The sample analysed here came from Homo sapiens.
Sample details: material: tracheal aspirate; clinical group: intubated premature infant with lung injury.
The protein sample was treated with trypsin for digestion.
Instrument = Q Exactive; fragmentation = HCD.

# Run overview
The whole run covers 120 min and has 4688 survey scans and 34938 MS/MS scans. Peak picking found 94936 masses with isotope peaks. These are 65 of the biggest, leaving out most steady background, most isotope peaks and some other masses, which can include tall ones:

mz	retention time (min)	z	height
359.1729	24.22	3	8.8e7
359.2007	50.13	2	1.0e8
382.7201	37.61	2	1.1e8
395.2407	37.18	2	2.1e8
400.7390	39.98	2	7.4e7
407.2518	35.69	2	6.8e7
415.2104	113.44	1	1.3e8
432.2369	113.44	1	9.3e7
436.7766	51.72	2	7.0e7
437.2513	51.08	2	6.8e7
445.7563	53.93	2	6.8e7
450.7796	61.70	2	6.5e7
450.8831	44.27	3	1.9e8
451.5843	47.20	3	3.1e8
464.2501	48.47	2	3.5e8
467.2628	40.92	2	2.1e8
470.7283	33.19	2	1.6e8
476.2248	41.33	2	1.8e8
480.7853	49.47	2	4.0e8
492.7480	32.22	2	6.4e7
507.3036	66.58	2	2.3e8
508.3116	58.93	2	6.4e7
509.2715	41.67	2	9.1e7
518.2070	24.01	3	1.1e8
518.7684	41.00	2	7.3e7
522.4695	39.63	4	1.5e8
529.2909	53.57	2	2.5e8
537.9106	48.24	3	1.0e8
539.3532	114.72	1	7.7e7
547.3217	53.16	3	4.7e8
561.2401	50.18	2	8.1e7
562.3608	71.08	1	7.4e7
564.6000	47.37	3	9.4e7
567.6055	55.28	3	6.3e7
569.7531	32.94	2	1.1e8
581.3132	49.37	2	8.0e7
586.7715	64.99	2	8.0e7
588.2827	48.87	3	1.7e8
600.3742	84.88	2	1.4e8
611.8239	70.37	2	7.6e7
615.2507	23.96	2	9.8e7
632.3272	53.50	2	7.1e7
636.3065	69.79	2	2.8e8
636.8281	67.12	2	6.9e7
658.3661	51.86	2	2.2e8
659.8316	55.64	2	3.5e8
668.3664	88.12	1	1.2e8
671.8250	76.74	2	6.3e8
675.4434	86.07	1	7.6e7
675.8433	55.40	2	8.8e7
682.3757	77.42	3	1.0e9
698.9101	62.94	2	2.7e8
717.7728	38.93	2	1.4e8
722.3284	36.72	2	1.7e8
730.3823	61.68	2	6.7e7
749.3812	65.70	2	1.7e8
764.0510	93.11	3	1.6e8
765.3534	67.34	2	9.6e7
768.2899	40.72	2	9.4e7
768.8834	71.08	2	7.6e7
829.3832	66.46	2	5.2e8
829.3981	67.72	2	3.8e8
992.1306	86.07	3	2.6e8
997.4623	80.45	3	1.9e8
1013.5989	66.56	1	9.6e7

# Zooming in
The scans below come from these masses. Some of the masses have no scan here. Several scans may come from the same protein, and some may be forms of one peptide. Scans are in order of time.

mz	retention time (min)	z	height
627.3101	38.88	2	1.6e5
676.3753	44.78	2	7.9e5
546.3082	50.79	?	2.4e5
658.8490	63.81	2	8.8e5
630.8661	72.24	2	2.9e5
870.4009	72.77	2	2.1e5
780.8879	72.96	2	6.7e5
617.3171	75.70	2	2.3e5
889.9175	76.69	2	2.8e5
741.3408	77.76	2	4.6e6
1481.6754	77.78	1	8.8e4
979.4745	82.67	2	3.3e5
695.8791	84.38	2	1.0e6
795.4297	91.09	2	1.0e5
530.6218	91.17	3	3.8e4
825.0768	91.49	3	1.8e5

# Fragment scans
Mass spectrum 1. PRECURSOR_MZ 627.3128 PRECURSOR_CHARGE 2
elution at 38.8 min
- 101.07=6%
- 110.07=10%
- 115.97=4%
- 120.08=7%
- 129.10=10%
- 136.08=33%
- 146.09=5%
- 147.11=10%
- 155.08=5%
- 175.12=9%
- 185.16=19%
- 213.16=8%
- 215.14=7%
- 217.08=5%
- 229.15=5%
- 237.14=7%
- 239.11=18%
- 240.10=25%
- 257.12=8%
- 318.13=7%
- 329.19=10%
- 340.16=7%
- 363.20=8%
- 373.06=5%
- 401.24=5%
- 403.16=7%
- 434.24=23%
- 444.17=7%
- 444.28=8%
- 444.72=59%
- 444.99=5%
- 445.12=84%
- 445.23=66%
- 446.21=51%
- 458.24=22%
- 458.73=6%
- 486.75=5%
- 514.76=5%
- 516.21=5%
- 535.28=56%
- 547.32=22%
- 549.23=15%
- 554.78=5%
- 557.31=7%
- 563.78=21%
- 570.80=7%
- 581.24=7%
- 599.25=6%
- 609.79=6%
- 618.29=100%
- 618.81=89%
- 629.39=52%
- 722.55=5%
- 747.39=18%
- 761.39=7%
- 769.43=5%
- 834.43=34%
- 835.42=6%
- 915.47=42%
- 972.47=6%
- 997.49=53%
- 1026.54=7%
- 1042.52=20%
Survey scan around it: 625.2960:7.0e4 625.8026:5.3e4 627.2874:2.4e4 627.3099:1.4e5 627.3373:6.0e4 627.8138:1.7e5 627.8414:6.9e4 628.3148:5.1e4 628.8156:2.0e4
Assignment: QQYSEALASTR (confidence 99%)
Ion assignments:
- 101.07=6% = a1
- 110.07=10% = ?
- 115.97=4% = ?
- 120.08=7% = ?
- 129.10=10% = ?
- 136.08=33% = Y immonium
- 146.09=5% = ?
- 147.11=10% = ?
- 155.08=5% = ?
- 175.12=9% = y1
- 185.16=19% = ?
- 213.16=8% = ?
- 215.14=7% = ?
- 217.08=5% = ?
- 229.15=5% = ?
- 237.14=7% = ?
- 239.11=18% = b2-H2O
- 240.10=25% = b2-NH3
- 257.12=8% = b2
- 318.13=7% = ?
- 329.19=10% = ?
- 340.16=7% = ?
- 363.20=8% = y3
- 373.06=5% = ?
- 401.24=5% = ?
- 403.16=7% = b3-NH3
- 434.24=23% = y4
- 444.17=7% = ?
- 444.28=8% = ?
- 444.72=59% = ?
- 444.99=5% = ?
- 445.12=84% = ?
- 445.23=66% = ?
- 446.21=51% = ?
- 458.24=22% = ?
- 458.73=6% = ?
- 486.75=5% = ?
- 514.76=5% = ?
- 516.21=5% = ?
- 535.28=56% = ?
- 547.32=22% = y5
- 549.23=15% = ?
- 554.78=5% = ?
- 557.31=7% = ?
- 563.78=21% = ?
- 570.80=7% = ?
- 581.24=7% = ?
- 599.25=6% = ?
- 609.79=6% = ?
- 618.29=100% = ?
- 618.81=89% = ?
- 629.39=52% = ?
- 722.55=5% = ?
- 747.39=18% = y7
- 761.39=7% = ?
- 769.43=5% = ?
- 834.43=34% = y8
- 835.42=6% = ?
- 915.47=42% = ?
- 972.47=6% = ?
- 997.49=53% = y9
- 1026.54=7% = ?
- 1042.52=20% = ?

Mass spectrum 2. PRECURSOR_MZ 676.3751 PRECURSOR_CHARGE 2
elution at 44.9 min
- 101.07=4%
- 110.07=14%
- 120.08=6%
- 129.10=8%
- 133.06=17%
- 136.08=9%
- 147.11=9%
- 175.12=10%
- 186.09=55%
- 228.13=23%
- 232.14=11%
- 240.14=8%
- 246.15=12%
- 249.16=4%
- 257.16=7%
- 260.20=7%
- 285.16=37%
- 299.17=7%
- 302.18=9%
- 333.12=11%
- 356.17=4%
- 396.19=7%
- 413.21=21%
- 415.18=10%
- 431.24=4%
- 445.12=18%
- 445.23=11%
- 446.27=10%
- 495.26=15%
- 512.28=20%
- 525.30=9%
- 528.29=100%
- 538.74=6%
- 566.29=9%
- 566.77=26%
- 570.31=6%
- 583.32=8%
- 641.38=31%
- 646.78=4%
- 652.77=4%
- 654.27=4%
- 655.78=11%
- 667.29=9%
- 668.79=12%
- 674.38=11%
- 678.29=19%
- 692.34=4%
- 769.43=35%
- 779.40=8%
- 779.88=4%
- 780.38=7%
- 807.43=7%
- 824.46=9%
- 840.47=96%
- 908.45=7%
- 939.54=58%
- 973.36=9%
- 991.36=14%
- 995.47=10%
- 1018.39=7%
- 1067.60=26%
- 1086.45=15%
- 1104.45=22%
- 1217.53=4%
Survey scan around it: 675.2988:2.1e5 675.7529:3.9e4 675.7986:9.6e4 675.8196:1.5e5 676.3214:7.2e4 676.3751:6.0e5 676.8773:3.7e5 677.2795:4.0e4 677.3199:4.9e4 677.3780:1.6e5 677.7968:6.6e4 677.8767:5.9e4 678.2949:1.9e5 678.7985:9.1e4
Assignment: ANVQVAQLPAQGR (confidence 99%)
Ion assignments:
- 101.07=4% = Q immonium
- 110.07=14% = ?
- 120.08=6% = ?
- 129.10=8% = ?
- 133.06=17% = ?
- 136.08=9% = ?
- 147.11=9% = ?
- 175.12=10% = y1
- 186.09=55% = b2
- 228.13=23% = internal VQ
- 232.14=11% = y2
- 240.14=8% = ?
- 246.15=12% = ?
- 249.16=4% = ?
- 257.16=7% = a3
- 260.20=7% = ?
- 285.16=37% = b3
- 299.17=7% = internal QVA
- 302.18=9% = ?
- 333.12=11% = ?
- 356.17=4% = ?
- 396.19=7% = b4-NH3
- 413.21=21% = b4
- 415.18=10% = ?
- 431.24=4% = y4
- 445.12=18% = ?
- 445.23=11% = ?
- 446.27=10% = ?
- 495.26=15% = b5-NH3
- 512.28=20% = b5
- 525.30=9% = ?
- 528.29=100% = y5
- 538.74=6% = ?
- 566.29=9% = b6-NH3
- 566.77=26% = ?
- 570.31=6% = ?
- 583.32=8% = b6
- 641.38=31% = y6
- 646.78=4% = ?
- 652.77=4% = ?
- 654.27=4% = ?
- 655.78=11% = ?
- 667.29=9% = ?
- 668.79=12% = ?
- 674.38=11% = ?
- 678.29=19% = ?
- 692.34=4% = ?
- 769.43=35% = y7
- 779.40=8% = ?
- 779.88=4% = ?
- 780.38=7% = ?
- 807.43=7% = ?
- 824.46=9% = b8
- 840.47=96% = y8
- 908.45=7% = ?
- 939.54=58% = y9
- 973.36=9% = ?
- 991.36=14% = ?
- 995.47=10% = ?
- 1018.39=7% = ?
- 1067.60=26% = y10
- 1086.45=15% = ?
- 1104.45=22% = ?
- 1217.53=4% = ?

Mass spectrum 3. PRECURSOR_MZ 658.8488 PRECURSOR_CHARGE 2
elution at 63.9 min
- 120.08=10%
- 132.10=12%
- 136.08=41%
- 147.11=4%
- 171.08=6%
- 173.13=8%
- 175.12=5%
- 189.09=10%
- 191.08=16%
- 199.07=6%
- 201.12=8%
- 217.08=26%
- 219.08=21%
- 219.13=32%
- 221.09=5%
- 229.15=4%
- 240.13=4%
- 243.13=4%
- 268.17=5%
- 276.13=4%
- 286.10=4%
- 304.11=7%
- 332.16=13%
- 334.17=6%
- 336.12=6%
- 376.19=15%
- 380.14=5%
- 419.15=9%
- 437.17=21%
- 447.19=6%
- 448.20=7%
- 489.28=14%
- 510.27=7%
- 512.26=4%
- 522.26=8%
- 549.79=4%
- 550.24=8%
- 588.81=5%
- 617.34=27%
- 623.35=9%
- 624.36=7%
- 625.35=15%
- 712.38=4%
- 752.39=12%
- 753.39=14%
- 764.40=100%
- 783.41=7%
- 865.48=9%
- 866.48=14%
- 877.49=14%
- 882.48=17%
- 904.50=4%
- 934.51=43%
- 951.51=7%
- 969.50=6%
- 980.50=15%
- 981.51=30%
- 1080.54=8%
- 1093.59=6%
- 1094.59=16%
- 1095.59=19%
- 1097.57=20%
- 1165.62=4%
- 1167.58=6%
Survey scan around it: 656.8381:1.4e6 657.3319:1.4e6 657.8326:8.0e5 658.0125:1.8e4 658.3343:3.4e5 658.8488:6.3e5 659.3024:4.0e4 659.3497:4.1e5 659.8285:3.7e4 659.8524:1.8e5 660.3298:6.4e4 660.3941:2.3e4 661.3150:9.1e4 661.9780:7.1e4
Assignment: LFNHLSAVSESI (confidence 99%)
Ion assignments:
- 120.08=10% = F immonium
- 132.10=12% = y1
- 136.08=41% = ?
- 147.11=4% = ?
- 171.08=6% = ?
- 173.13=8% = ?
- 175.12=5% = ?
- 189.09=10% = ?
- 191.08=16% = ?
- 199.07=6% = ?
- 201.12=8% = y2-H2O
- 217.08=26% = ?
- 219.08=21% = ?
- 219.13=32% = y2
- 221.09=5% = ?
- 229.15=4% = ?
- 240.13=4% = ?
- 243.13=4% = ?
- 268.17=5% = ?
- 276.13=4% = ?
- 286.10=4% = ?
- 304.11=7% = ?
- 332.16=13% = ?
- 334.17=6% = ?
- 336.12=6% = ?
- 376.19=15% = ?
- 380.14=5% = ?
- 419.15=9% = ?
- 437.17=21% = ?
- 447.19=6% = ?
- 448.20=7% = ?
- 489.28=14% = ?
- 510.27=7% = ?
- 512.26=4% = b4
- 522.26=8% = ?
- 549.79=4% = b10^2+
- 550.24=8% = ?
- 588.81=5% = ?
- 617.34=27% = ?
- 623.35=9% = ?
- 624.36=7% = ?
- 625.35=15% = b5
- 712.38=4% = b6
- 752.39=12% = ?
- 753.39=14% = ?
- 764.40=100% = ?
- 783.41=7% = b7
- 865.48=9% = ?
- 866.48=14% = ?
- 877.49=14% = ?
- 882.48=17% = b8
- 904.50=4% = ?
- 934.51=43% = ?
- 951.51=7% = b9-H2O
- 969.50=6% = b9
- 980.50=15% = ?
- 981.51=30% = ?
- 1080.54=8% = b10-H2O
- 1093.59=6% = ?
- 1094.59=16% = ?
- 1095.59=19% = ?
- 1097.57=20% = ?
- 1165.62=4% = ?
- 1167.58=6% = b11-H2O

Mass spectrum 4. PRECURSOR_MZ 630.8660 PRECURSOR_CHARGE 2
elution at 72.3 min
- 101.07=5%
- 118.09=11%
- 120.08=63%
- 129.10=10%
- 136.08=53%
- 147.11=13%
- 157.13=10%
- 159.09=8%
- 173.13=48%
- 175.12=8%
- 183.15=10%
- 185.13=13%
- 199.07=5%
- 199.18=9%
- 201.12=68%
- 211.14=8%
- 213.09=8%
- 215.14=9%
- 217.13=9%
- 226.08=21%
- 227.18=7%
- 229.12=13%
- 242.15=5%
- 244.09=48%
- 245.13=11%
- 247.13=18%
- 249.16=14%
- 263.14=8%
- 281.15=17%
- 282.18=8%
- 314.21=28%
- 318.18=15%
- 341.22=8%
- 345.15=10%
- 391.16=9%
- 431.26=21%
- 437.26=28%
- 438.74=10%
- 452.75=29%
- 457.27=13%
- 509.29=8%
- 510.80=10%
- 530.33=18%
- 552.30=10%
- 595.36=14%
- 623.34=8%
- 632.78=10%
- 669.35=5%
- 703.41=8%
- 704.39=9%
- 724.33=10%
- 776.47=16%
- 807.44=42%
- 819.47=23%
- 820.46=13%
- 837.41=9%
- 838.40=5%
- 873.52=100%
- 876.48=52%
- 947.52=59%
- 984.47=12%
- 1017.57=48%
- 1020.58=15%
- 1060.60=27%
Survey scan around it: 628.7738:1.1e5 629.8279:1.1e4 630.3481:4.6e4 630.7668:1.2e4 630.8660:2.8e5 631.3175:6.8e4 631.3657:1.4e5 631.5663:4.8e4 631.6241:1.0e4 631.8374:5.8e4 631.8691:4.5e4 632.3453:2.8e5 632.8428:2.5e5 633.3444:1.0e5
Assignment: SLLAGPVAEYLK (confidence 99%)
Ion assignments:
- 101.07=5% = ?
- 118.09=11% = ?
- 120.08=63% = ?
- 129.10=10% = y1-H2O
- 136.08=53% = Y immonium
- 147.11=13% = y1
- 157.13=10% = ?
- 159.09=8% = ?
- 173.13=48% = a2
- 175.12=8% = ?
- 183.15=10% = ?
- 185.13=13% = ?
- 199.07=5% = ?
- 199.18=9% = ?
- 201.12=68% = b2
- 211.14=8% = ?
- 213.09=8% = ?
- 215.14=9% = ?
- 217.13=9% = ?
- 226.08=21% = ?
- 227.18=7% = ?
- 229.12=13% = ?
- 242.15=5% = internal LAG
- 244.09=48% = ?
- 245.13=11% = ?
- 247.13=18% = ?
- 249.16=14% = ?
- 263.14=8% = ?
- 281.15=17% = ?
- 282.18=8% = ?
- 314.21=28% = b3
- 318.18=15% = ?
- 341.22=8% = ?
- 345.15=10% = ?
- 391.16=9% = ?
- 431.26=21% = ?
- 437.26=28% = ?
- 438.74=10% = y8^2+
- 452.75=29% = ?
- 457.27=13% = ?
- 509.29=8% = ?
- 510.80=10% = ?
- 530.33=18% = ?
- 552.30=10% = y4
- 595.36=14% = ?
- 623.34=8% = y5
- 632.78=10% = ?
- 669.35=5% = ?
- 703.41=8% = ?
- 704.39=9% = y6-H2O
- 724.33=10% = ?
- 776.47=16% = ?
- 807.44=42% = ?
- 819.47=23% = y7
- 820.46=13% = b9-H2O
- 837.41=9% = ?
- 838.40=5% = ?
- 873.52=100% = ?
- 876.48=52% = y8
- 947.52=59% = y9
- 984.47=12% = ?
- 1017.57=48% = ?
- 1020.58=15% = ?
- 1060.60=27% = y10

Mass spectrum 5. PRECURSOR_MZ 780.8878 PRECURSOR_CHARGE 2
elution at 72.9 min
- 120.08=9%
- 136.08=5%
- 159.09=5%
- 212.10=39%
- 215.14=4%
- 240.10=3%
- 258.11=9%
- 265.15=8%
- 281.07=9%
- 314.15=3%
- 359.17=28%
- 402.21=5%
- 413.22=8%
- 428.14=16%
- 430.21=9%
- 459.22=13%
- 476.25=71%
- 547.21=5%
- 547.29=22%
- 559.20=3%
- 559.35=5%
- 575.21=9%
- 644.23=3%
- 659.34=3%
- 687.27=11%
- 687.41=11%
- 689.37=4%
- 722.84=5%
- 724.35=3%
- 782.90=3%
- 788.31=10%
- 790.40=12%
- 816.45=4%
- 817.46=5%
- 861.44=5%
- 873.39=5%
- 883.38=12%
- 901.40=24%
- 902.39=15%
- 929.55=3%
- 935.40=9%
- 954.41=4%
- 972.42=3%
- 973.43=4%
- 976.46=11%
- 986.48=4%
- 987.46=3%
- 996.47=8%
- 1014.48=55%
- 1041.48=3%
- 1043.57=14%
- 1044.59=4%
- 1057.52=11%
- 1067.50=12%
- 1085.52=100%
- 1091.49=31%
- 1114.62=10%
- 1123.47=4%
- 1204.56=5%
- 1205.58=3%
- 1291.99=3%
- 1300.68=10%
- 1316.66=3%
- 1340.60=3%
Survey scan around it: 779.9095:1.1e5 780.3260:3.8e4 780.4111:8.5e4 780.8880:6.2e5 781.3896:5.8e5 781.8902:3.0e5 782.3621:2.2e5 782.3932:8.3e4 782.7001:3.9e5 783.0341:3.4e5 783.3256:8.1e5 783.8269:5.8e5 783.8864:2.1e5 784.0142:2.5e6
Assignment: GGHFC[Carbamidomethyl]GATLIAPNFV (confidence 99%)
Ion assignments:
- 120.08=9% = F immonium
- 136.08=5% = ?
- 159.09=5% = ?
- 212.10=39% = internal PN
- 215.14=4% = internal TL
- 240.10=3% = ?
- 258.11=9% = ?
- 265.15=8% = y2
- 281.07=9% = ?
- 314.15=3% = ?
- 359.17=28% = internal PNF
- 402.21=5% = ?
- 413.22=8% = ?
- 428.14=16% = ?
- 430.21=9% = internal APNF
- 459.22=13% = y4-NH3
- 476.25=71% = y4
- 547.21=5% = ?
- 547.29=22% = y5
- 559.20=3% = b5
- 559.35=5% = ?
- 575.21=9% = ?
- 644.23=3% = ?
- 659.34=3% = ?
- 687.27=11% = b7
- 687.41=11% = ?
- 689.37=4% = ?
- 722.84=5% = ?
- 724.35=3% = ?
- 782.90=3% = ?
- 788.31=10% = b8
- 790.40=12% = ?
- 816.45=4% = ?
- 817.46=5% = ?
- 861.44=5% = ?
- 873.39=5% = ?
- 883.38=12% = b9-H2O
- 901.40=24% = b9
- 902.39=15% = ?
- 929.55=3% = ?
- 935.40=9% = ?
- 954.41=4% = ?
- 972.42=3% = ?
- 973.43=4% = ?
- 976.46=11% = ?
- 986.48=4% = ?
- 987.46=3% = ?
- 996.47=8% = b10-H2O
- 1014.48=55% = b10
- 1041.48=3% = ?
- 1043.57=14% = ?
- 1044.59=4% = ?
- 1057.52=11% = a11
- 1067.50=12% = b11-H2O
- 1085.52=100% = b11
- 1091.49=31% = ?
- 1114.62=10% = ?
- 1123.47=4% = ?
- 1204.56=5% = ?
- 1205.58=3% = ?
- 1291.99=3% = ?
- 1300.68=10% = ?
- 1316.66=3% = ?
- 1340.60=3% = ?

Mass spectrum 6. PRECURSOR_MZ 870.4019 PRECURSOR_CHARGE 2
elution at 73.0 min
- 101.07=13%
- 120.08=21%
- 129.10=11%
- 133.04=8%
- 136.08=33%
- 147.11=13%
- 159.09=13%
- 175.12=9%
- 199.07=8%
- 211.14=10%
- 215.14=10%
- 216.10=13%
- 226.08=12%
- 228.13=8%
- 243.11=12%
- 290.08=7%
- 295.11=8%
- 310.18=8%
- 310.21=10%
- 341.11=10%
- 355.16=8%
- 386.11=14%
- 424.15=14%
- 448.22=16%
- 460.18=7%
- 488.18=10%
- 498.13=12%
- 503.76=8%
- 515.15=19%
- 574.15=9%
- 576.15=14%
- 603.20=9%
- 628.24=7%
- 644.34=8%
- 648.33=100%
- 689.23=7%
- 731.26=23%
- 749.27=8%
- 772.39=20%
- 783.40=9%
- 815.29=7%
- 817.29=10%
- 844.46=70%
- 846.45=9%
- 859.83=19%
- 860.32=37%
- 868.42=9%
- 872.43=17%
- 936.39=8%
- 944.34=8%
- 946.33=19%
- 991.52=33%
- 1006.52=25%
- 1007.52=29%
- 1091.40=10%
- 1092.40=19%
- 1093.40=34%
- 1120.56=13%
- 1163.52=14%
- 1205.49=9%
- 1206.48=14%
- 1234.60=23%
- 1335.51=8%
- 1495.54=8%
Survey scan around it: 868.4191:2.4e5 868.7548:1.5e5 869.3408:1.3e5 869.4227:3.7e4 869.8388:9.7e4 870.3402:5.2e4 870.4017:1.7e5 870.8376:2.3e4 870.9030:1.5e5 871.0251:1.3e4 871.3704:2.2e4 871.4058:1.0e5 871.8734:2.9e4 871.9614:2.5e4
Assignment: EGGDFNEFPVPEQFK (confidence 90%)
Ion assignments:
- 101.07=13% = Q immonium
- 120.08=21% = F immonium
- 129.10=11% = y1-H2O
- 133.04=8% = ?
- 136.08=33% = ?
- 147.11=13% = y1
- 159.09=13% = ?
- 175.12=9% = ?
- 199.07=8% = ?
- 211.14=10% = ?
- 215.14=10% = ?
- 216.10=13% = a3
- 226.08=12% = b3-H2O
- 228.13=8% = ?
- 243.11=12% = ?
- 290.08=7% = ?
- 295.11=8% = ?
- 310.18=8% = ?
- 310.21=10% = ?
- 341.11=10% = b4-H2O
- 355.16=8% = internal PEQ
- 386.11=14% = ?
- 424.15=14% = ?
- 448.22=16% = ?
- 460.18=7% = ?
- 488.18=10% = b5-H2O
- 498.13=12% = ?
- 503.76=8% = ?
- 515.15=19% = ?
- 574.15=9% = ?
- 576.15=14% = ?
- 603.20=9% = b6-NH3
- 628.24=7% = ?
- 644.34=8% = ?
- 648.33=100% = y5
- 689.23=7% = ?
- 731.26=23% = b7-H2O
- 749.27=8% = b7
- 772.39=20% = ?
- 783.40=9% = ?
- 815.29=7% = ?
- 817.29=10% = ?
- 844.46=70% = y7
- 846.45=9% = ?
- 859.83=19% = ?
- 860.32=37% = ?
- 868.42=9% = ?
- 872.43=17% = ?
- 936.39=8% = ?
- 944.34=8% = ?
- 946.33=19% = ?
- 991.52=33% = y8
- 1006.52=25% = ?
- 1007.52=29% = ?
- 1091.40=10% = ?
- 1092.40=19% = ?
- 1093.40=34% = ?
- 1120.56=13% = y9
- 1163.52=14% = ?
- 1205.49=9% = ?
- 1206.48=14% = ?
- 1234.60=23% = ?
- 1335.51=8% = ?
- 1495.54=8% = ?

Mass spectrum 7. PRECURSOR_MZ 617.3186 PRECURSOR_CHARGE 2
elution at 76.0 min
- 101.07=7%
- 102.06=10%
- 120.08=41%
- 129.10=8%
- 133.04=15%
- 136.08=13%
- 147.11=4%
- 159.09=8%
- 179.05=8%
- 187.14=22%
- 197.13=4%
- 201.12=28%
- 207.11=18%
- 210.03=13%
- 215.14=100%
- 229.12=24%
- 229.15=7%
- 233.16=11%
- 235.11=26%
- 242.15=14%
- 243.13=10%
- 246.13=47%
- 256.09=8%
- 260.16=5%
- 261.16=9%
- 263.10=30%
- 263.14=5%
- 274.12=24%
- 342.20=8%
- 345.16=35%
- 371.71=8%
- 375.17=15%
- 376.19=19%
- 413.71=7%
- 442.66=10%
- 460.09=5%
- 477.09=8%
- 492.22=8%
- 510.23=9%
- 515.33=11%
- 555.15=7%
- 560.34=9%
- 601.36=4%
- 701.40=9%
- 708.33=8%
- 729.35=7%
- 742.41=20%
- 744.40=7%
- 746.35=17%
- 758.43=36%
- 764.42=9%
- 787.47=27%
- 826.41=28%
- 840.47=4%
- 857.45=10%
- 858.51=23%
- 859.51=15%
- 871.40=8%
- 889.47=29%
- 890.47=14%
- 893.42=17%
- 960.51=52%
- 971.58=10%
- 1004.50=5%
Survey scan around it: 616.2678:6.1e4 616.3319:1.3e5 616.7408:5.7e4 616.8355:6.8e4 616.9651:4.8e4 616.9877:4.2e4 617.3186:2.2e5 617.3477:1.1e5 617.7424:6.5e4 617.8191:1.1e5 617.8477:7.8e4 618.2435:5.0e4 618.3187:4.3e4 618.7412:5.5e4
Assignment: C[Carbamidomethyl]LAMGWGLLGR (confidence 99%)
Ion assignments:
- 101.07=7% = ?
- 102.06=10% = ?
- 120.08=41% = ?
- 129.10=8% = ?
- 133.04=15% = a1
- 136.08=13% = ?
- 147.11=4% = ?
- 159.09=8% = W immonium
- 179.05=8% = ?
- 187.14=22% = ?
- 197.13=4% = ?
- 201.12=28% = ?
- 207.11=18% = ?
- 210.03=13% = ?
- 215.14=100% = ?
- 229.12=24% = ?
- 229.15=7% = ?
- 233.16=11% = ?
- 235.11=26% = ?
- 242.15=14% = ?
- 243.13=10% = ?
- 246.13=47% = a2
- 256.09=8% = ?
- 260.16=5% = ?
- 261.16=9% = ?
- 263.10=30% = ?
- 263.14=5% = ?
- 274.12=24% = b2
- 342.20=8% = ?
- 345.16=35% = b3
- 371.71=8% = ?
- 375.17=15% = ?
- 376.19=19% = ?
- 413.71=7% = ?
- 442.66=10% = ?
- 460.09=5% = ?
- 477.09=8% = ?
- 492.22=8% = ?
- 510.23=9% = ?
- 515.33=11% = y5
- 555.15=7% = ?
- 560.34=9% = ?
- 601.36=4% = ?
- 701.40=9% = y6
- 708.33=8% = ?
- 729.35=7% = ?
- 742.41=20% = ?
- 744.40=7% = ?
- 746.35=17% = ?
- 758.43=36% = y7
- 764.42=9% = ?
- 787.47=27% = ?
- 826.41=28% = ?
- 840.47=4% = ?
- 857.45=10% = ?
- 858.51=23% = ?
- 859.51=15% = ?
- 871.40=8% = b8-H2O
- 889.47=29% = y8
- 890.47=14% = ?
- 893.42=17% = ?
- 960.51=52% = y9
- 971.58=10% = ?
- 1004.50=5% = ?

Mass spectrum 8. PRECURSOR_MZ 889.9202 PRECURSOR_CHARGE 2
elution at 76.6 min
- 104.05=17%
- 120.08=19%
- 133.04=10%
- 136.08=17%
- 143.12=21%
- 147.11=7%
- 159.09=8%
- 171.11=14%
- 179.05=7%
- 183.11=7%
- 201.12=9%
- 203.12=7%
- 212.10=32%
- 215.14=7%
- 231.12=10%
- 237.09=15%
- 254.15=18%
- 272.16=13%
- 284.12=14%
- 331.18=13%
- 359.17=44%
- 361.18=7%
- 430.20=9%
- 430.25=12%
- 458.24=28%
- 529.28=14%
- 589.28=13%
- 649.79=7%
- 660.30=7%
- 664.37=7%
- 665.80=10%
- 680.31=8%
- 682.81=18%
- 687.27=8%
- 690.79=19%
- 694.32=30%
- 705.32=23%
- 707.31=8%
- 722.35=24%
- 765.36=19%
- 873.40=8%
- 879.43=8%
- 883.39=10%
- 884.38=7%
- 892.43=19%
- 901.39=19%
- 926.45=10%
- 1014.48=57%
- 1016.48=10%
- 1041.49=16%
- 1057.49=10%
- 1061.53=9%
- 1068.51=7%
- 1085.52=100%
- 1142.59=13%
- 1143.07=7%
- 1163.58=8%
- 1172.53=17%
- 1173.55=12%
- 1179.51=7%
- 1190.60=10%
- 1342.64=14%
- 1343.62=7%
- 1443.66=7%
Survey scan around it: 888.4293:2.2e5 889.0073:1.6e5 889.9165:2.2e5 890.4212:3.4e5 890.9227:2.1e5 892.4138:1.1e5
Relative to scan 5, this peptide measures about 218.06 Da heavier. The peaks in common include scan 5's b7, b9, b10 and b11. Moved by the same mass: that scan's y4 to 694.32 (y6 here), y5 to 765.36 (y7 here).
Assignment: GGHFC[Carbamidomethyl]GATLIAPNFVMS (confidence 90%)
Ion assignments:
- 104.05=17% = M immonium
- 120.08=19% = F immonium
- 133.04=10% = C(cam) immonium
- 136.08=17% = ?
- 143.12=21% = ?
- 147.11=7% = ?
- 159.09=8% = ?
- 171.11=14% = ?
- 179.05=7% = ?
- 183.11=7% = ?
- 201.12=9% = ?
- 203.12=7% = ?
- 212.10=32% = ?
- 215.14=7% = ?
- 231.12=10% = ?
- 237.09=15% = y2
- 254.15=18% = ?
- 272.16=13% = ?
- 284.12=14% = ?
- 331.18=13% = ?
- 359.17=44% = internal PNF
- 361.18=7% = internal NFV
- 430.20=9% = ?
- 430.25=12% = ?
- 458.24=28% = internal PNFV
- 529.28=14% = ?
- 589.28=13% = internal PNFVM
- 649.79=7% = ?
- 660.30=7% = ?
- 664.37=7% = ?
- 665.80=10% = ?
- 680.31=8% = ?
- 682.81=18% = ?
- 687.27=8% = b7
- 690.79=19% = ?
- 694.32=30% = y6
- 705.32=23% = ?
- 707.31=8% = ?
- 722.35=24% = b14^2+
- 765.36=19% = y7
- 873.40=8% = a9
- 879.43=8% = ?
- 883.39=10% = b9-H2O
- 884.38=7% = ?
- 892.43=19% = ?
- 901.39=19% = b9
- 926.45=10% = ?
- 1014.48=57% = b10
- 1016.48=10% = ?
- 1041.49=16% = ?
- 1057.49=10% = ?
- 1061.53=9% = ?
- 1068.51=7% = ?
- 1085.52=100% = b11
- 1142.59=13% = ?
- 1143.07=7% = ?
- 1163.58=8% = ?
- 1172.53=17% = ?
- 1173.55=12% = ?
- 1179.51=7% = ?
- 1190.60=10% = ?
- 1342.64=14% = ?
- 1343.62=7% = ?
- 1443.66=7% = b14

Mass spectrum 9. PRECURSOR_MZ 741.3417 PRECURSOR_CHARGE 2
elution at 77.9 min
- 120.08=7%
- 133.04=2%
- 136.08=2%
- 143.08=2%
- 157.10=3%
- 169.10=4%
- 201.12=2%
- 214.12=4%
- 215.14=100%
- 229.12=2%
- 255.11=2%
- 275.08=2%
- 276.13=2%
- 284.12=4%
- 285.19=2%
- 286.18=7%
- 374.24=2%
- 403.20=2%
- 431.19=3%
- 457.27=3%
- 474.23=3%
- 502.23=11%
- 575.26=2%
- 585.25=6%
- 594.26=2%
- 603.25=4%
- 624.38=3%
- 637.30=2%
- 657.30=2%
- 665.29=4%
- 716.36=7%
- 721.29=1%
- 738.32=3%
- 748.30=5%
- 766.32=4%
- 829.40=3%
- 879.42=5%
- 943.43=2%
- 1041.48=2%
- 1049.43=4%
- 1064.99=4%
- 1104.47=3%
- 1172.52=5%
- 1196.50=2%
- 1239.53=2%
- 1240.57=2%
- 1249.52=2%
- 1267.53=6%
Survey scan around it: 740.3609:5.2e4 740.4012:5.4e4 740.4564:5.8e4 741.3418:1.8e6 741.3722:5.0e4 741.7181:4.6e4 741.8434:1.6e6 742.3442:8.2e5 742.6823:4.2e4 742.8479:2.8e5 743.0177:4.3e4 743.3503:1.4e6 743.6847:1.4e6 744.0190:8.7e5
Assignment: GGC[Carbamidomethyl]ASGLYPDAFAPV (confidence 90%)
Ion assignments:
- 120.08=7% = F immonium
- 133.04=2% = C(cam) immonium
- 136.08=2% = Y immonium
- 143.08=2% = ?
- 157.10=3% = ?
- 169.10=4% = internal AP
- 201.12=2% = ?
- 214.12=4% = ?
- 215.14=100% = y2
- 229.12=2% = ?
- 255.11=2% = ?
- 275.08=2% = b3
- 276.13=2% = ?
- 284.12=4% = internal PDA
- 285.19=2% = ?
- 286.18=7% = y3
- 374.24=2% = ?
- 403.20=2% = ?
- 431.19=3% = internal PDAF
- 457.27=3% = ?
- 474.23=3% = ?
- 502.23=11% = internal PDAFA
- 575.26=2% = a7
- 585.25=6% = b7-H2O
- 594.26=2% = ?
- 603.25=4% = b7
- 624.38=3% = ?
- 637.30=2% = ?
- 657.30=2% = ?
- 665.29=4% = ?
- 716.36=7% = y7
- 721.29=1% = ?
- 738.32=3% = a8
- 748.30=5% = b8-H2O
- 766.32=4% = b8
- 829.40=3% = ?
- 879.42=5% = y8
- 943.43=2% = ?
- 1041.48=2% = ?
- 1049.43=4% = b11
- 1064.99=4% = ?
- 1104.47=3% = ?
- 1172.52=5% = ?
- 1196.50=2% = b12
- 1239.53=2% = ?
- 1240.57=2% = ?
- 1249.52=2% = b13-H2O
- 1267.53=6% = b13

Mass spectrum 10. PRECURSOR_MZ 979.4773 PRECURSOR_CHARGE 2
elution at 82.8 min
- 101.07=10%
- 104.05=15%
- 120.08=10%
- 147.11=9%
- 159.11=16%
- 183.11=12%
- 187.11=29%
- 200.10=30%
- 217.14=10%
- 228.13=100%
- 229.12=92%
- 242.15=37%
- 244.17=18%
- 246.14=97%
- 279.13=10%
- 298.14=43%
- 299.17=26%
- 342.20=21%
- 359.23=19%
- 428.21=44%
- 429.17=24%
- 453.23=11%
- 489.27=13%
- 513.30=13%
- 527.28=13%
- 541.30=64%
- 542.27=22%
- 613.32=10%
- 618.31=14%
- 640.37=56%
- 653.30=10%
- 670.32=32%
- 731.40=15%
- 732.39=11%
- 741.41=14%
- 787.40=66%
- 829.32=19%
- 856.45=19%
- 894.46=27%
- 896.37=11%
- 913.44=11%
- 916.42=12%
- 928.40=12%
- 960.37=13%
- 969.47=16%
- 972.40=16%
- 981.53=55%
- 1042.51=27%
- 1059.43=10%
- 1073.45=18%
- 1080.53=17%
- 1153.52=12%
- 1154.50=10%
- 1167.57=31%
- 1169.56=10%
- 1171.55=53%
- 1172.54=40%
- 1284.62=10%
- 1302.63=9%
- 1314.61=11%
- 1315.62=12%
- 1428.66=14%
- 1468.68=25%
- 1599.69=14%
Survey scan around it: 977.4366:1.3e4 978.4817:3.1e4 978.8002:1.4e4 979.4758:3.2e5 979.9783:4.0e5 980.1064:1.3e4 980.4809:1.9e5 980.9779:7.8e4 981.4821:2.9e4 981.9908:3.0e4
Assignment: AQVEIVTDGEEPAEMIQV (confidence 99%)
Ion assignments:
- 101.07=10% = Q immonium
- 104.05=15% = M immonium
- 120.08=10% = ?
- 147.11=9% = ?
- 159.11=16% = ?
- 183.11=12% = ?
- 187.11=29% = ?
- 200.10=30% = b2
- 217.14=10% = ?
- 228.13=100% = y2-H2O
- 229.12=92% = y2-NH3
- 242.15=37% = internal IQ
- 244.17=18% = ?
- 246.14=97% = y2
- 279.13=10% = ?
- 298.14=43% = internal EPA
- 299.17=26% = b3
- 342.20=21% = y3-NH3
- 359.23=19% = y3
- 428.21=44% = b4
- 429.17=24% = ?
- 453.23=11% = ?
- 489.27=13% = ?
- 513.30=13% = a5
- 527.28=13% = ?
- 541.30=64% = b5
- 542.27=22% = internal PAEMI
- 613.32=10% = ?
- 618.31=14% = ?
- 640.37=56% = b6
- 653.30=10% = ?
- 670.32=32% = internal PAEMIQ
- 731.40=15% = ?
- 732.39=11% = ?
- 741.41=14% = b7
- 787.40=66% = y7
- 829.32=19% = ?
- 856.45=19% = b8
- 894.46=27% = ?
- 896.37=11% = ?
- 913.44=11% = ?
- 916.42=12% = ?
- 928.40=12% = ?
- 960.37=13% = ?
- 969.47=16% = ?
- 972.40=16% = ?
- 981.53=55% = ?
- 1042.51=27% = b10
- 1059.43=10% = ?
- 1073.45=18% = ?
- 1080.53=17% = ?
- 1153.52=12% = ?
- 1154.50=10% = ?
- 1167.57=31% = ?
- 1169.56=10% = ?
- 1171.55=53% = b11
- 1172.54=40% = ?
- 1284.62=10% = ?
- 1302.63=9% = ?
- 1314.61=11% = ?
- 1315.62=12% = ?
- 1428.66=14% = ?
- 1468.68=25% = b14
- 1599.69=14% = ?

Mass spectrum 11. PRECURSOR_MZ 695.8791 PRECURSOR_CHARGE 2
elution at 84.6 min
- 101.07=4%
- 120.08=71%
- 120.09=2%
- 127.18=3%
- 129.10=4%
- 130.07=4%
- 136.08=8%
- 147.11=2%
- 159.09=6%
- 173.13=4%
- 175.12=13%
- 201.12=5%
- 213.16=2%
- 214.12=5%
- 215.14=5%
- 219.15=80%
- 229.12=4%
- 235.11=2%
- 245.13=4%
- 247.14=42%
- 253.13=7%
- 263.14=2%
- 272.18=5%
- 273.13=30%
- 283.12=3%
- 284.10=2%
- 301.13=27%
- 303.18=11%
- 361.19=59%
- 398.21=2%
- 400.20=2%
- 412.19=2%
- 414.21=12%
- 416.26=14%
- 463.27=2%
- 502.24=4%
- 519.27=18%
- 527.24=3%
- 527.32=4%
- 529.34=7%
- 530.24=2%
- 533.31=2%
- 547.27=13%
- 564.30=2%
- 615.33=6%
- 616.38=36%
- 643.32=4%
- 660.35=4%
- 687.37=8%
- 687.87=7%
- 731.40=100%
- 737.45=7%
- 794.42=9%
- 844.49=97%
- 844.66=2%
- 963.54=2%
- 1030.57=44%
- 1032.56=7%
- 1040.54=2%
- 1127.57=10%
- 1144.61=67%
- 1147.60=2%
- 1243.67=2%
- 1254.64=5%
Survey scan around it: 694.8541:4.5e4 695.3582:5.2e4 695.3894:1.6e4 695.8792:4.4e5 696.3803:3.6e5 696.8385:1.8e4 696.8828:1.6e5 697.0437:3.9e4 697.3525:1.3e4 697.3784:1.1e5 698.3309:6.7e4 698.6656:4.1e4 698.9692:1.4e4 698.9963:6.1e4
Assignment: FVNWIDSIIQR (confidence 99%)
Ion assignments:
- 101.07=4% = Q immonium
- 120.08=71% = F immonium
- 120.09=2% = ?
- 127.18=3% = ?
- 129.10=4% = ?
- 130.07=4% = ?
- 136.08=8% = ?
- 147.11=2% = ?
- 159.09=6% = W immonium
- 173.13=4% = internal SI-CO
- 175.12=13% = y1
- 201.12=5% = internal SI
- 213.16=2% = ?
- 214.12=5% = internal VN
- 215.14=5% = ?
- 219.15=80% = a2
- 229.12=4% = internal ID
- 235.11=2% = ?
- 245.13=4% = ?
- 247.14=42% = b2
- 253.13=7% = ?
- 263.14=2% = ?
- 272.18=5% = ?
- 273.13=30% = internal NW-CO
- 283.12=3% = ?
- 284.10=2% = ?
- 301.13=27% = internal NW
- 303.18=11% = y2
- 361.19=59% = b3
- 398.21=2% = ?
- 400.20=2% = internal VNW
- 412.19=2% = ?
- 414.21=12% = internal NWI
- 416.26=14% = y3
- 463.27=2% = ?
- 502.24=4% = ?
- 519.27=18% = a4
- 527.24=3% = ?
- 527.32=4% = ?
- 529.34=7% = y4
- 530.24=2% = b4-NH3
- 533.31=2% = ?
- 547.27=13% = b4
- 564.30=2% = y9-NH3^2+
- 615.33=6% = ?
- 616.38=36% = y5
- 643.32=4% = ?
- 660.35=4% = b5
- 687.37=8% = ?
- 687.87=7% = ?
- 731.40=100% = y6
- 737.45=7% = ?
- 794.42=9% = ?
- 844.49=97% = y7
- 844.66=2% = ?
- 963.54=2% = ?
- 1030.57=44% = y8
- 1032.56=7% = ?
- 1040.54=2% = ?
- 1127.57=10% = y9-NH3
- 1144.61=67% = y9
- 1147.60=2% = ?
- 1243.67=2% = y10
- 1254.64=5% = ?

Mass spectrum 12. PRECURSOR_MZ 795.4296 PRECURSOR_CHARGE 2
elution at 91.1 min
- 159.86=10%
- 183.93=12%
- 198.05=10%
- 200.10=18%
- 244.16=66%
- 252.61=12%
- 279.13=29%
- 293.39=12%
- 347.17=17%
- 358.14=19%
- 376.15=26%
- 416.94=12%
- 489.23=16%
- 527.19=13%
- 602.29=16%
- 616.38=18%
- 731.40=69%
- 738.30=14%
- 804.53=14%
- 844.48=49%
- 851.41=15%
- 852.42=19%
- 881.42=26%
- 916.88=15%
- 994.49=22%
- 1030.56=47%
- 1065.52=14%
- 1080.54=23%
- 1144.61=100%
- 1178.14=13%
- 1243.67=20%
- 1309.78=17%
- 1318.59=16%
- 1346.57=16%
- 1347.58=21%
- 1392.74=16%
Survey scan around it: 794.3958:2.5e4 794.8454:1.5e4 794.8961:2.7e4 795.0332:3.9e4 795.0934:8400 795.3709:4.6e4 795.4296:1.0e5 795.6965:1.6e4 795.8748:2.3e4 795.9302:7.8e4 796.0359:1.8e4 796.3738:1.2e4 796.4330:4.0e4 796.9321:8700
Against scan 11, this peptide measures about 199.10 Da heavier. The peaks in common include scan 11's y5, y6, y7, y8, y9 and y10.
Assignment: AQFVNWIDSIIQR (confidence 99%)
Ion assignments:
- 159.86=10% = ?
- 183.93=12% = ?
- 198.05=10% = ?
- 200.10=18% = b2
- 244.16=66% = ?
- 252.61=12% = ?
- 279.13=29% = ?
- 293.39=12% = ?
- 347.17=17% = b3
- 358.14=19% = ?
- 376.15=26% = ?
- 416.94=12% = ?
- 489.23=16% = ?
- 527.19=13% = ?
- 602.29=16% = ?
- 616.38=18% = y5
- 731.40=69% = y6
- 738.30=14% = ?
- 804.53=14% = ?
- 844.48=49% = y7
- 851.41=15% = ?
- 852.42=19% = ?
- 881.42=26% = ?
- 916.88=15% = ?
- 994.49=22% = ?
- 1030.56=47% = y8
- 1065.52=14% = ?
- 1080.54=23% = ?
- 1144.61=100% = y9
- 1178.14=13% = ?
- 1243.67=20% = y10
- 1309.78=17% = ?
- 1318.59=16% = ?
- 1346.57=16% = ?
- 1347.58=21% = ?
- 1392.74=16% = ?

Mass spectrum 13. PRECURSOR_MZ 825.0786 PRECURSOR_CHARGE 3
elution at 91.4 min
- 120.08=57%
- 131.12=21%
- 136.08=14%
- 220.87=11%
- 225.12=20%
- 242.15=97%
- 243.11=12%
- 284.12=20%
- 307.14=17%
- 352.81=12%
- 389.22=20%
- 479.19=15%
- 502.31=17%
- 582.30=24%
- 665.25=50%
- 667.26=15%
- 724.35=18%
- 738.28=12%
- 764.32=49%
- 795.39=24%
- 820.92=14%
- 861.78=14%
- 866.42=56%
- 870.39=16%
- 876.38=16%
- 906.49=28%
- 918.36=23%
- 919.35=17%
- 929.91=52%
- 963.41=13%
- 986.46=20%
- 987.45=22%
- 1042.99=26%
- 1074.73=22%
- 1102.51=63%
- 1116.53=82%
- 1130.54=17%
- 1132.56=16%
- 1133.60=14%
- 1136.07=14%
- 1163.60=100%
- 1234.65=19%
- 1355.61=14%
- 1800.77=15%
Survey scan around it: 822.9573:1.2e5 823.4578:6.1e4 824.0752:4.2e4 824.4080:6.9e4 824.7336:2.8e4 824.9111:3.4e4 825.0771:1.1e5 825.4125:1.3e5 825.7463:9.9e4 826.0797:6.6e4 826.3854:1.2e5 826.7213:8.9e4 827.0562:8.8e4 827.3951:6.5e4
Assignment: LQFLIFDLEHDPLQVGEGDC[Carbamidomethyl]K (confidence 90%)
Ion assignments:
- 120.08=57% = F immonium
- 131.12=21% = ?
- 136.08=14% = ?
- 220.87=11% = ?
- 225.12=20% = b2-NH3
- 242.15=97% = b2
- 243.11=12% = ?
- 284.12=20% = ?
- 307.14=17% = y2
- 352.81=12% = ?
- 389.22=20% = b3
- 479.19=15% = y4
- 502.31=17% = b4
- 582.30=24% = ?
- 665.25=50% = y6
- 667.26=15% = ?
- 724.35=18% = ?
- 738.28=12% = ?
- 764.32=49% = y7
- 795.39=24% = ?
- 820.92=14% = ?
- 861.78=14% = ?
- 866.42=56% = ?
- 870.39=16% = ?
- 876.38=16% = ?
- 906.49=28% = ?
- 918.36=23% = ?
- 919.35=17% = ?
- 929.91=52% = y16^2+
- 963.41=13% = ?
- 986.46=20% = y17^2+
- 987.45=22% = y9-H2O
- 1042.99=26% = y18^2+
- 1074.73=22% = ?
- 1102.51=63% = y10
- 1116.53=82% = y19^2+
- 1130.54=17% = ?
- 1132.56=16% = ?
- 1133.60=14% = ?
- 1136.07=14% = ?
- 1163.60=100% = ?
- 1234.65=19% = ?
- 1355.61=14% = ?
- 1800.77=15% = ?

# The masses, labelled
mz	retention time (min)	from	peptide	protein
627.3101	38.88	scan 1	QQYSEALASTR	GLIPR2
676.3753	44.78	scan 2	ANVQVAQLPAQGR	ELANE
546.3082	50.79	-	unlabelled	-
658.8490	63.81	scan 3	LFNHLSAVSESI	CAP1
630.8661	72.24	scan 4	SLLAGPVAEYLK	CAP1
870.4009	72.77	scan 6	EGGDFNEFPVPEQFK	CAP1
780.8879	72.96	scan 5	GGHFC[Carbamidomethyl]GATLIAPNFV	ELANE
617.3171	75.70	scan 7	C[Carbamidomethyl]LAMGWGLLGR	ELANE
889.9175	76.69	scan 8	GGHFC[Carbamidomethyl]GATLIAPNFVMS	ELANE
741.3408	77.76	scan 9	GGC[Carbamidomethyl]ASGLYPDAFAPV	ELANE
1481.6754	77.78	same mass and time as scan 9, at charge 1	GGC[Carbamidomethyl]ASGLYPDAFAPV	ELANE
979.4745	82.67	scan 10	AQVEIVTDGEEPAEMIQV	CAPG
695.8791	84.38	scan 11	FVNWIDSIIQR	ELANE
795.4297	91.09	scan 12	AQFVNWIDSIIQR	ELANE
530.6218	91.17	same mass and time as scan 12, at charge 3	AQFVNWIDSIIQR	ELANE
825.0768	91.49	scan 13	LQFLIFDLEHDPLQVGEGDC[Carbamidomethyl]K	NRP2

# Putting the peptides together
- Scans 2, 5, 7, 8, 9, 11 and 12: 7 peptides of Neutrophil elastase (ELANE, P08246). These scans cover residues 51-67, 131-143, 151-161 and 221-248 of its 267 residues.
- Scans 3, 4 and 6: 3 peptides of Adenylyl cyclase-associated protein 1 (CAP1, Q01518). These scans cover residues 49-60, 127-138 and 444-458 of its 475 residues.